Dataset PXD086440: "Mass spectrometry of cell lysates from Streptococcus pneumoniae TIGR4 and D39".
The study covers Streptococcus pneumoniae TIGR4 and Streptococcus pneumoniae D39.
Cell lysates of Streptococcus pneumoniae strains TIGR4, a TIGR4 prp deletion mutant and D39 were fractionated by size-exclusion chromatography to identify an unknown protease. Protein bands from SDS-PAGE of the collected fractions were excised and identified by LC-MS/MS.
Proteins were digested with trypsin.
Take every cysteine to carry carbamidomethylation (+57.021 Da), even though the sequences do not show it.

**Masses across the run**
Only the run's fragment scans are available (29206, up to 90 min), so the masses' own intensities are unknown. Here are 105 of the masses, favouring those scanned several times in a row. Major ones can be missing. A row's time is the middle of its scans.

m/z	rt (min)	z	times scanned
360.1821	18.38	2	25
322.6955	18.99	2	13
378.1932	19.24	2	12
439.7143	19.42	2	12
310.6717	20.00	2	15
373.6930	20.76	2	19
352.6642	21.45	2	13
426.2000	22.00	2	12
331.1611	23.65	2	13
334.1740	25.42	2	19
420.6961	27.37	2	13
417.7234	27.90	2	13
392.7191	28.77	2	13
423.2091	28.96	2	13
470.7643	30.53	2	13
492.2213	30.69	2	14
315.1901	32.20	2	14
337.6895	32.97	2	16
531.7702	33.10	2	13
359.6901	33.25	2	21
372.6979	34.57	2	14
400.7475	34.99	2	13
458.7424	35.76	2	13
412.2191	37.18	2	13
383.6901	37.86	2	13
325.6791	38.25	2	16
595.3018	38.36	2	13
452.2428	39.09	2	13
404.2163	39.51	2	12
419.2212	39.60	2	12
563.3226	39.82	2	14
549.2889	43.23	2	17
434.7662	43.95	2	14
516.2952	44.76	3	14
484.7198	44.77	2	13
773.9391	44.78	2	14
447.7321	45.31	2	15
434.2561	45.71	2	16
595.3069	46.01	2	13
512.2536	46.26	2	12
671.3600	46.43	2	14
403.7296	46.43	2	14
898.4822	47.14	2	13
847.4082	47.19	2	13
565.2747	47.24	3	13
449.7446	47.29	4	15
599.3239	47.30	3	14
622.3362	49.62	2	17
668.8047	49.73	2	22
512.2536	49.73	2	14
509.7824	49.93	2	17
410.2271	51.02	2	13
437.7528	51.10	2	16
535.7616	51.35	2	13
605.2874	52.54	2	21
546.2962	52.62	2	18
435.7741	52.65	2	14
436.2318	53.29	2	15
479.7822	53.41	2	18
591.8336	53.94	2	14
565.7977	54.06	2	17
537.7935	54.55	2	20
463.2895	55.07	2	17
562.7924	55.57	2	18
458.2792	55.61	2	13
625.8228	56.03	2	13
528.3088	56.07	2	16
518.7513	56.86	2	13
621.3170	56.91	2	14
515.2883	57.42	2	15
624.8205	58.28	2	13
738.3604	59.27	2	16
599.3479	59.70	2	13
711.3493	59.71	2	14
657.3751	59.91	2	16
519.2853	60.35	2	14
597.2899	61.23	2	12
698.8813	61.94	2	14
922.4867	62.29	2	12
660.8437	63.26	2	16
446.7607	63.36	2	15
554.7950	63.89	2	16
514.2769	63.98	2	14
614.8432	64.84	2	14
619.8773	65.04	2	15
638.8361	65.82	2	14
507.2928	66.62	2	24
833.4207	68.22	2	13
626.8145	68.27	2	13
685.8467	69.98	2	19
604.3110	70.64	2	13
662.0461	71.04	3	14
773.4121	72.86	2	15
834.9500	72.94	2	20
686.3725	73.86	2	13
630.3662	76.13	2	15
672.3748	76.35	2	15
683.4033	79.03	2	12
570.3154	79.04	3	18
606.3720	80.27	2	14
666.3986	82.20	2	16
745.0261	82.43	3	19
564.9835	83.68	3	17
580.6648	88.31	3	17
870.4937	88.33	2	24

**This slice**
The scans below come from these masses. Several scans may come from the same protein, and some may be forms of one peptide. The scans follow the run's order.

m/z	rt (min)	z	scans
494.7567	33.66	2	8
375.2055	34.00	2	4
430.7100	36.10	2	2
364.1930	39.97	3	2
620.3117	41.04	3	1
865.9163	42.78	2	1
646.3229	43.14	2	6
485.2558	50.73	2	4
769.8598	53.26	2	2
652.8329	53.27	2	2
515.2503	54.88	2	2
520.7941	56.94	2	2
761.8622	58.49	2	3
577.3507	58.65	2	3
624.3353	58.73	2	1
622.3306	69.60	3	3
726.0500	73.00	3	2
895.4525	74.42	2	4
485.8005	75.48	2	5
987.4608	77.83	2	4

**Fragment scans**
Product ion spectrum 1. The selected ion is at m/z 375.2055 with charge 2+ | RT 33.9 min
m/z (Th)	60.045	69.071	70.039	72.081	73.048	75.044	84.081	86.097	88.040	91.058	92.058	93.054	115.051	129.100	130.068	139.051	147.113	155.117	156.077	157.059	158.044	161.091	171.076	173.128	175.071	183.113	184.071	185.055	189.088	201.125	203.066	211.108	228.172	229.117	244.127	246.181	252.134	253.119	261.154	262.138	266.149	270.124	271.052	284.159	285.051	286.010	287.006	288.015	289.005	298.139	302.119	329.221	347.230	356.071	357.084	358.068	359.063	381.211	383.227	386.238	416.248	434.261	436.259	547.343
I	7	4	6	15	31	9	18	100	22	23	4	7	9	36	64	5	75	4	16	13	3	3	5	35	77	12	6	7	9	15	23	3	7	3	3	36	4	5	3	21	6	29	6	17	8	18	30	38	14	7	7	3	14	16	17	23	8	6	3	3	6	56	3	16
Plausible peptides: {"DSISTVK": "90%"}
Explained peaks: y1 = 147.11, y2 = 246.18, y3 = 347.23, y4 = 434.26, y5 = 547.34, b2 = 203.07, y2-H2O = 228.17, y3-H2O = 329.22, y4-H2O = 416.25, b2-H2O = 185.06, b3-H2O = 298.14, a1 = 88.04, a2 = 175.07, internal-ST-CO = 161.09, internal-ST-H2O = 171.08, internal-SI-CO = 173.13, internal-SI-H2O = 183.11, internal-ST = 189.09, internal-SI = 201.13, imm S = 60.05, imm V = 72.08, imm K-NH3 = 84.08, imm L/I = 86.10

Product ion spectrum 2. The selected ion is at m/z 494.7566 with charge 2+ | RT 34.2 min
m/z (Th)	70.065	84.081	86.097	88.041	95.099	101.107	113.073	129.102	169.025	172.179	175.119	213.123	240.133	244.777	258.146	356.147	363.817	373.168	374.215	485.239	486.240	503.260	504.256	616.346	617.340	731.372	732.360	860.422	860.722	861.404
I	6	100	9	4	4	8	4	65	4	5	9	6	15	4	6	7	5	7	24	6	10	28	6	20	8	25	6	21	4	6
Plausible peptides: {"KEDIEAAGR": "99%"}
Explained peaks: y1 = 175.12, y4 = 374.22, y5 = 503.26, y6 = 616.35, y7 = 731.37, y8 = 860.42, b2 = 258.15, b3 = 373.17, y5-H2O = 485.24, b2-H2O = 240.13, b3-NH3 = 356.15, a1 = 101.11, precursor-NH3++ = 486.24, imm K-NH3 = 84.08, imm L/I = 86.10, imm D = 88.04

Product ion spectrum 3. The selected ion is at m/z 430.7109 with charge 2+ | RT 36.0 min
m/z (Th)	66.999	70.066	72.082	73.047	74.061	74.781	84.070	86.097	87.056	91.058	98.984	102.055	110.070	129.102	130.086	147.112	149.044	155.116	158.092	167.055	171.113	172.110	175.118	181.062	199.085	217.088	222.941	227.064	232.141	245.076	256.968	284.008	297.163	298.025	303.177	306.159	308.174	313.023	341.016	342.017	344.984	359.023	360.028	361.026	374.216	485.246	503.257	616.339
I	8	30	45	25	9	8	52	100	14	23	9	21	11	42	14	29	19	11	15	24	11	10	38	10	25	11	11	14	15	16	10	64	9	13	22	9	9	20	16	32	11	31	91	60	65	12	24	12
Compared with scan 2, this peptide measures about 128.09 Da lighter. Recurring here: that scan's y1, y4, y5 and y6. Shifted by that mass: scan 2's b3 to 245.08 (b2 here).
Plausible peptides: {"EDIEAAGR": "99%"}
Explained peaks: y1 = 175.12, y2 = 232.14, y3 = 303.18, y4 = 374.22, y5 = 503.26, y6 = 616.34, b2 = 245.08, y1-NH3 = 158.09, y5-H2O = 485.25, b2-H2O = 227.06, a1 = 102.06, imm L/I = 86.10

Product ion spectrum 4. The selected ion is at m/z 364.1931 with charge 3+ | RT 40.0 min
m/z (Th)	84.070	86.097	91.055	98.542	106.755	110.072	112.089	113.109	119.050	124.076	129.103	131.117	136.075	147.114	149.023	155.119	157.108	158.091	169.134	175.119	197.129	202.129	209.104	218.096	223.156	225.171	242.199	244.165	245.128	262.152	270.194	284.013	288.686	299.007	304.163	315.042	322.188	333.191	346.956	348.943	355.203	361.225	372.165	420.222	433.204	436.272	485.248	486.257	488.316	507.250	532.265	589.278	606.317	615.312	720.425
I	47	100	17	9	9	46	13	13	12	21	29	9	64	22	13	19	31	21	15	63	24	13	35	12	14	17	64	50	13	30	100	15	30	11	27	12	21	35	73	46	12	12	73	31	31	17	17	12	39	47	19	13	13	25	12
Plausible peptides: {"YAHIVSSASR": "99%"}
Explained peaks: y1 = 175.12, y2 = 262.15, y3 = 333.19, y4 = 420.22, y5 = 507.25, y6 = 606.32, b3 = 372.17, b4 = 485.25, y1-H2O = 157.11, y1-NH3 = 158.09, y2-NH3 = 245.13, internal-AHI = 322.19, imm L/I = 86.10, imm H = 110.07, imm Y = 136.08

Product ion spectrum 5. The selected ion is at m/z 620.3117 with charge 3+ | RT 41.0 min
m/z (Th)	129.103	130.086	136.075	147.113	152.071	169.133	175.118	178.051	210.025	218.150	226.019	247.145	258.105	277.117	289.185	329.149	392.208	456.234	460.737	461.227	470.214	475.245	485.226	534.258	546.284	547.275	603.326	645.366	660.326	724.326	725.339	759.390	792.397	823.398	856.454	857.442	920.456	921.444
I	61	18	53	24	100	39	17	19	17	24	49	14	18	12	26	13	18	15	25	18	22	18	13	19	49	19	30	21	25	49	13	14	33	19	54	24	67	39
Plausible peptides: {"KYGAHGTSHQFVAGEAAK": "90%"}
Explained peaks: y1 = 147.11, y2 = 218.15, y3 = 289.19, y5 = 475.25, y6 = 546.28, y7 = 645.37, y9++ = 460.74, b10++ = 534.26, y1-H2O = 129.10, y1-NH3 = 130.09, b9-H2O = 921.44, b9-H2O++ = 461.23, imm Y = 136.08

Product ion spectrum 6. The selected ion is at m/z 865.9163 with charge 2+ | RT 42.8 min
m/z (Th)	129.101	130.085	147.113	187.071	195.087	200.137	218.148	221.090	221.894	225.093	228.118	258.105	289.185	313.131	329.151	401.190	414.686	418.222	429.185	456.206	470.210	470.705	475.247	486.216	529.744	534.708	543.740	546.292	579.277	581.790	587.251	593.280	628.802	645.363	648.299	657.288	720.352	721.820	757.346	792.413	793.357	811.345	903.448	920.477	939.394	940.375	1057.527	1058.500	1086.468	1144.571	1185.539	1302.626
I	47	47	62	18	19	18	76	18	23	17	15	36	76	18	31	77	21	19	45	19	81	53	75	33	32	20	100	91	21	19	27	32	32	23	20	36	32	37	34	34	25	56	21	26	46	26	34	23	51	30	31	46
Against scan 5, this peptide measures about 128.10 Da lighter. Shared peaks include scan 5's y1, y2, y3, y5, y6 and y7. Shifted by that mass, divided by the ion's charge: scan 5's b10++ to 470.21 (b9++ here).
Plausible peptides: {"YGAHGTSHQFVAGEAAK": "99%"}
Explained peaks: y1 = 147.11, y2 = 218.15, y3 = 289.19, y4 = 418.22, y5 = 475.25, y6 = 546.29, y7 = 645.36, y8 = 792.41, y9 = 920.48, y10 = 1057.53, y11 = 1144.57, y13 = 1302.63, y14++ = 720.35, b2 = 221.09, b4 = 429.19, b5 = 486.22, b6 = 587.25, b8 = 811.35, b9 = 939.39, b9++ = 470.21, b10 = 1086.47, b10++ = 543.74, b11 = 1185.54, b11++ = 593.28, b12++ = 628.80, b13++ = 657.29, b14++ = 721.82, b15++ = 757.35, y1-H2O = 129.10, y1-NH3 = 130.09, y2-H2O = 200.14, y9-NH3 = 903.45, b13-H2O++ = 648.30, a4 = 401.19, internal-GE = 187.07, internal-HG = 195.09, internal-AGE = 258.11

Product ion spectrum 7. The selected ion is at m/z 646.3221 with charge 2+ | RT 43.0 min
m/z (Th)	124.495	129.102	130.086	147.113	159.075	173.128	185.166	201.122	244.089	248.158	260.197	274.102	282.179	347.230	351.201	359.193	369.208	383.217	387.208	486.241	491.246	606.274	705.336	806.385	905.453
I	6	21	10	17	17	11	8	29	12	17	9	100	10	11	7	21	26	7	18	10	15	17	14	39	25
Plausible peptides: {"TGDIVTVDQDTK": "99%"}
Explained peaks: y1 = 147.11, y2 = 248.16, y4 = 491.25, y5 = 606.27, y6 = 705.34, y7 = 806.39, y8 = 905.45, b2 = 159.08, b3 = 274.10, y1-H2O = 129.10, y1-NH3 = 130.09, internal-VT-CO = 173.13, internal-VT = 201.12, internal-DQ = 244.09

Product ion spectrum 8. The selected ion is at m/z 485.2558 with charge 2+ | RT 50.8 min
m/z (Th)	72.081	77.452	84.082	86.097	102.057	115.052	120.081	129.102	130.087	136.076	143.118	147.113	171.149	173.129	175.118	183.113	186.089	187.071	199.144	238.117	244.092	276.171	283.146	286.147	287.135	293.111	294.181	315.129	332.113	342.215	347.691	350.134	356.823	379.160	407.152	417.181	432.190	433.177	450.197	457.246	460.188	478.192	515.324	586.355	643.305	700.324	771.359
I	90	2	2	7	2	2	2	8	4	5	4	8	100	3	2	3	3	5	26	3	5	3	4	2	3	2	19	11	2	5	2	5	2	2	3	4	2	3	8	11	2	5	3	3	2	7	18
Plausible peptides: {"VVAGGEYFK": "99%"}
Explained peaks: y1 = 147.11, y2 = 294.18, y3 = 457.25, y5 = 643.31, y6 = 700.32, y7 = 771.36, b2 = 199.14, y1-H2O = 129.10, y1-NH3 = 130.09, y2-H2O = 276.17, a2 = 171.15, internal-GG = 115.05, internal-AGG = 186.09, internal-GE = 187.07, internal-GGE = 244.09, internal-EY = 293.11, internal-AGGE = 315.13, internal-GEY = 350.13, internal-GGEY = 407.15, imm V = 72.08, imm K-NH3 = 84.08, imm F = 120.08, imm Y = 136.08

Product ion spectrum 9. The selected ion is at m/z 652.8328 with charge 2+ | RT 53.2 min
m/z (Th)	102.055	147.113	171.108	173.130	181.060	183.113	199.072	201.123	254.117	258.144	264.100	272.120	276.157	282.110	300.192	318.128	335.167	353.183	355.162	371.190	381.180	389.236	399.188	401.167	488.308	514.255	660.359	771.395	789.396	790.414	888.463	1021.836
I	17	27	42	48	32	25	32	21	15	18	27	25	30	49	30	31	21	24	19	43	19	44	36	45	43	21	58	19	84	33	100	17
Plausible peptides: {"ESTVVEGDVLEK": "99%"}
Explained peaks: y1 = 147.11, y2 = 276.16, y3 = 389.24, y4 = 488.31, y6 = 660.36, y7 = 789.40, y8 = 888.46, b3 = 318.13, y2-H2O = 258.14, y7-H2O = 771.40, b2-H2O = 199.07, b4-H2O = 399.19, a1 = 102.06, internal-TV-CO = 173.13, internal-TV-H2O = 183.11, internal-TV = 201.12, internal-TVV = 300.19, internal-VEGD = 401.17

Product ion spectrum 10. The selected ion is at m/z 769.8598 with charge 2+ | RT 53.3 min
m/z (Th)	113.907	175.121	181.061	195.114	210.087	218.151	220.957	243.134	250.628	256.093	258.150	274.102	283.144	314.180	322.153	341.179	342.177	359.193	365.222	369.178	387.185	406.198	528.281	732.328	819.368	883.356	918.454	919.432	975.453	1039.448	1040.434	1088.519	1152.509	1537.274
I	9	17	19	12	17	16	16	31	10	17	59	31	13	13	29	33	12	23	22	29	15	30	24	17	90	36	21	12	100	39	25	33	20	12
Plausible peptides: {"ESGLLGVSANSSDM[+15.9949]R": "90%"}
Explained peaks: y1 = 175.12, y2 = 322.15, y8 = 883.36, y10 = 1039.45, b3 = 274.10, b4 = 387.19, y7-CH4SO = 732.33, b3-H2O = 256.09, b4-H2O = 369.18, a4 = 359.19

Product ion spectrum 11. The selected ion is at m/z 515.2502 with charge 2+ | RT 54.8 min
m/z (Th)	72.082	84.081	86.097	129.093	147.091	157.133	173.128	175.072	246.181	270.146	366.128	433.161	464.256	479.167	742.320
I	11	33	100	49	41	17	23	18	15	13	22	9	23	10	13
Plausible peptides: {"SSIYDSMVK": "90%"}
Explained peaks: y2 = 246.18, y4 = 464.26, b2 = 175.07, b3-H2O = 270.15, internal-YDS = 366.13, imm V = 72.08, imm K-NH3 = 84.08, imm L/I = 86.10

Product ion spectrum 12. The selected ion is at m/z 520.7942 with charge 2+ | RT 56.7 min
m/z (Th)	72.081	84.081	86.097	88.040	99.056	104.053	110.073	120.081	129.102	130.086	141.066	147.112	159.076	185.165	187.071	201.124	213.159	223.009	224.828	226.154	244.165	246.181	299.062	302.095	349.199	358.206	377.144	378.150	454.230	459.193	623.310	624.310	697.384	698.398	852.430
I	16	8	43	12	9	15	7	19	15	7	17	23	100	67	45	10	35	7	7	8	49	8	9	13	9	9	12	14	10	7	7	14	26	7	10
Plausible peptides: {"VIMPLENPK": "99%"}
Explained peaks: y1 = 147.11, y2 = 244.17, y3 = 358.21, y6 = 697.38, y6++ = 349.20, b2 = 213.16, y1-H2O = 129.10, y1-NH3 = 130.09, y2-H2O = 226.15, a2 = 185.17, internal-PLEN = 454.23, imm V = 72.08, imm K-NH3 = 84.08, imm L/I = 86.10, imm M = 104.05

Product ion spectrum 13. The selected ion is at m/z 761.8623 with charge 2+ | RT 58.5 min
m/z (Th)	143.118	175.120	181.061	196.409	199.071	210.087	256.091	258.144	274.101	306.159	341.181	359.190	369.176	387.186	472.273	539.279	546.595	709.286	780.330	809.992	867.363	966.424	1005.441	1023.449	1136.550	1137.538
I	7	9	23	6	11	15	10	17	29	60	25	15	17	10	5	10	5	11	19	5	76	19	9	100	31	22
Against scan 10, this peptide measures about 15.99 Da lighter. Shared peaks include scan 10's b3, b4 and y1. Shifted by that mass: scan 10's y2 to 306.16, y8 to 867.36, y10 to 1023.45.
Plausible peptides: {"ESGLLGVSANSSDMR": "99%"}
Explained peaks: y1 = 175.12, y2 = 306.16, y6 = 709.29, y7 = 780.33, y8 = 867.36, y9 = 966.42, y10 = 1023.45, y11 = 1136.55, b3 = 274.10, b4 = 387.19, y10-H2O = 1005.44, b2-H2O = 199.07, b3-H2O = 256.09, b4-H2O = 369.18, b6-H2O = 539.28, a4 = 359.19, internal-SGL = 258.14

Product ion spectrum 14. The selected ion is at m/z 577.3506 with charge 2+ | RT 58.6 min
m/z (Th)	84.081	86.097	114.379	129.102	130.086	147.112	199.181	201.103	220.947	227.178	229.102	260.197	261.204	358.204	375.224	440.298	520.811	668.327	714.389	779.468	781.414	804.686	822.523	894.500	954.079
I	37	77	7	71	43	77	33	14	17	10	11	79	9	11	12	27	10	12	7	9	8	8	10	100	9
Plausible peptides: {"LLGRPLEDLK": "99%"}
Explained peaks: y1 = 147.11, y2 = 260.20, y3 = 375.22, y9++ = 520.81, b2 = 227.18, b4 = 440.30, b7 = 779.47, b8 = 894.50, y1-H2O = 129.10, y1-NH3 = 130.09, y3-NH3 = 358.20, a2 = 199.18, imm K-NH3 = 84.08, imm L/I = 86.10

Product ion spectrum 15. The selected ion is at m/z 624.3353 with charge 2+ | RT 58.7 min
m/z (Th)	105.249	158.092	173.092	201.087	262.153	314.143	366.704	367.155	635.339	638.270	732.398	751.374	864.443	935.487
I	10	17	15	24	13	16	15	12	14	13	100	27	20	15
Plausible peptides: {"AETTLPPLYSR": "90%"}
Explained peaks: y2 = 262.15, y5 = 635.34, y6 = 732.40, y6++ = 366.70, b2 = 201.09, y1-NH3 = 158.09, a2 = 173.09

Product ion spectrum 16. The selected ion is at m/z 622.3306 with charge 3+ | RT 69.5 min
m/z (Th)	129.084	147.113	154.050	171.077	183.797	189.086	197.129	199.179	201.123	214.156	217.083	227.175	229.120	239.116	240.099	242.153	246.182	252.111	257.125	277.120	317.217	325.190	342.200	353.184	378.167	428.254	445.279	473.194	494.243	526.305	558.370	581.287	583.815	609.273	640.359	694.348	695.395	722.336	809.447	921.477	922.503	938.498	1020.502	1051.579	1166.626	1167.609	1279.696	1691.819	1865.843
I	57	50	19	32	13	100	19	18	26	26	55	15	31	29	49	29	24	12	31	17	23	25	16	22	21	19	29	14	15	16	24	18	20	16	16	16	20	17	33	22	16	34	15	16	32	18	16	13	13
Plausible peptides: {"SEQQILDIENHIQAVK": "99%"}
Explained peaks: y1 = 147.11, y2 = 246.18, y3 = 317.22, y4 = 445.28, y5 = 558.37, y7 = 809.45, y8 = 938.50, y9 = 1051.58, y9++ = 526.31, y10 = 1166.63, y10++ = 583.82, y11 = 1279.70, y11++ = 640.36, b2 = 217.08, b4 = 473.19, y4-NH3 = 428.25, y8-NH3 = 921.48, a2 = 189.09, internal-LD-CO = 201.12, internal-IL = 227.18, internal-LD = 229.12, internal-NH = 252.11, internal-QQ = 257.13

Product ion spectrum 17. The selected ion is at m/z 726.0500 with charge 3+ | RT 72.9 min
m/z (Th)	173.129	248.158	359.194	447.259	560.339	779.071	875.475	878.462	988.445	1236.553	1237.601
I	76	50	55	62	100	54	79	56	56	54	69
Plausible peptides: {"TKEQVESGEITVDSILAQTK": "90%"}
Explained peaks: y2 = 248.16, y4 = 447.26, y5 = 560.34, y8 = 875.48, b3 = 359.19, b9 = 988.45

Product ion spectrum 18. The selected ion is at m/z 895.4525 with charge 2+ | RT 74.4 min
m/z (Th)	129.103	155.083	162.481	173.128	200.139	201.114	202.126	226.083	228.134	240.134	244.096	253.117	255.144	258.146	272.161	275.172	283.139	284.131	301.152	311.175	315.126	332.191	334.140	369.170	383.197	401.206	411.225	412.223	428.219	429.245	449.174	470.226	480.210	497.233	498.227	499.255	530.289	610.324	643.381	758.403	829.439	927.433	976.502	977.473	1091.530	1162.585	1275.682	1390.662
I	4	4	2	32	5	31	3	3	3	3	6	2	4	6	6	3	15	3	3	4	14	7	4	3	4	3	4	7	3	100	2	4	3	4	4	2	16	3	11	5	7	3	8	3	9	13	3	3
Plausible peptides: {"TVAENLADFADLTPGQK": "99%"}
Explained peaks: y2 = 275.17, y3 = 332.19, y4 = 429.25, y5 = 530.29, y6 = 643.38, y7 = 758.40, y8 = 829.44, y9 = 976.50, y10 = 1091.53, y11 = 1162.59, y12 = 1275.68, b3 = 272.16, b4 = 401.21, y1-H2O = 129.10, y2-NH3 = 258.15, y4-NH3 = 412.22, b4-H2O = 383.20, b5-H2O = 497.23, b5-NH3 = 498.23, b6-H2O = 610.32, a2 = 173.13, internal-PG = 155.08, internal-NL-CO = 200.14, internal-NL = 228.13, internal-PGQ = 283.14, internal-ADF = 334.14

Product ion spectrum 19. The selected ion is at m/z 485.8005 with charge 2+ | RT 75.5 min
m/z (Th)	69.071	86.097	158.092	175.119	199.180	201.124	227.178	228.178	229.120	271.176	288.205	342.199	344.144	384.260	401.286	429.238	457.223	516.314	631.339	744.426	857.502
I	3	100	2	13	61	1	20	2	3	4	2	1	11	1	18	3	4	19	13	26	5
Plausible peptides: {"ILLDDLIR": "99%"}
Explained peaks: y1 = 175.12, y2 = 288.21, y3 = 401.29, y4 = 516.31, y5 = 631.34, y6 = 744.43, y7 = 857.50, b2 = 227.18, y1-NH3 = 158.09, y2-NH3 = 271.18, y3-NH3 = 384.26, a2 = 199.18, internal-LD-CO = 201.12, internal-LD = 229.12, internal-LDD = 344.14, imm L/I = 86.10

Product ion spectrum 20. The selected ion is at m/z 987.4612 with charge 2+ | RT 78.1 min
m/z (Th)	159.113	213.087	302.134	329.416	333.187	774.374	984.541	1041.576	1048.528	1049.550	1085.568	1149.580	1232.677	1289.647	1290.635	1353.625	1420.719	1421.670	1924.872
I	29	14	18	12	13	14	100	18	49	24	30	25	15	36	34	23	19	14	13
Plausible peptides: {"SVDTSMGFTPLGGIM[+15.9949]MGTR": "30%", "SVDTSMGFTPLGGIMM[+15.9949]GTR": "30%"}
Explained peaks, assuming the first: y3 = 333.19, y10 = 1048.53, y11 = 1149.58, b3 = 302.13, a2 = 159.11

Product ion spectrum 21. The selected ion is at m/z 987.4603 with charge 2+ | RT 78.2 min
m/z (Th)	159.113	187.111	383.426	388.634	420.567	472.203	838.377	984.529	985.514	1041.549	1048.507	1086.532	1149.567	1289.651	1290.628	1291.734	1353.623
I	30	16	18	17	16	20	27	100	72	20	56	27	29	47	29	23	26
Plausible peptides: {"SVDTSMGFTPLGGIM[+15.9949]MGTR": "30%", "SVDTSMGFTPLGGIMM[+15.9949]GTR": "30%"}
Explained peaks, assuming the first: y8 = 838.38, y10 = 1048.51, y11 = 1149.57, b2 = 187.11, y10-CH4SO = 984.53, b5-H2O = 472.20, a2 = 159.11

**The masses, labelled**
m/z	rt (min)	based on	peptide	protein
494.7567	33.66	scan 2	KEDIEAAGR	ilvD
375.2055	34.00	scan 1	DSISTVK	ackA
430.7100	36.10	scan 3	EDIEAAGR	ilvD
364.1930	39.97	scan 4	YAHIVSSASR	ilvD
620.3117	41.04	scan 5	KYGAHGTSHQFVAGEAAK	ackA
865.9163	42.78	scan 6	YGAHGTSHQFVAGEAAK	ackA
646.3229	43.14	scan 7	TGDIVTVDQDTK	ilvD
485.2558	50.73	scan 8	VVAGGEYFK	ackA
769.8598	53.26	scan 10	ESGLLGVSANSSDM[+15.9949]R	ackA
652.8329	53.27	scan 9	ESTVVEGDVLEK	ackA
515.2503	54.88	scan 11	SSIYDSMVK	ilvD
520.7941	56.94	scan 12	VIMPLENPK	ilvD
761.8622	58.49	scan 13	ESGLLGVSANSSDMR	ackA
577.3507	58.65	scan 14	LLGRPLEDLK	ackA
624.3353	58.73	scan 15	AETTLPPLYSR	ilvD
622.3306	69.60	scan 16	SEQQILDIENHIQAVK	ackA
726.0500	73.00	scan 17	TKEQVESGEITVDSILAQTK	a variant or close relative of Exported hydrophilic protein (A0A0H2ZQC9)
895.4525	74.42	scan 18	TVAENLADFADLTPGQK	ilvD
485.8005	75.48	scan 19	ILLDDLIR	ackA
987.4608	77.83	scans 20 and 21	SVDTSMGFTPLGGIM[+15.9949]MGTR (only a guess)	ackA, if the peptide is right

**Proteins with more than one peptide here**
- Scans 1, 5, 6, 8, 9, 10, 13, 14, 16 and 19: 9 peptides of Acetate kinase (ackA, Q04IC8). These scans cover residues 39-45, 50-73, 90-110, 174-201 and 271-285 of its 396 residues. Scans 20 and 21 may belong here too.
- Scans 2, 3, 4, 7, 11, 12, 15 and 18: 8 peptides of Dihydroxy-acid dehydratase (ilvD, Q04I44). These scans cover residues 10-18, 231-239, 350-375, 500-511, 527-537 and 543-552 of its 567 residues.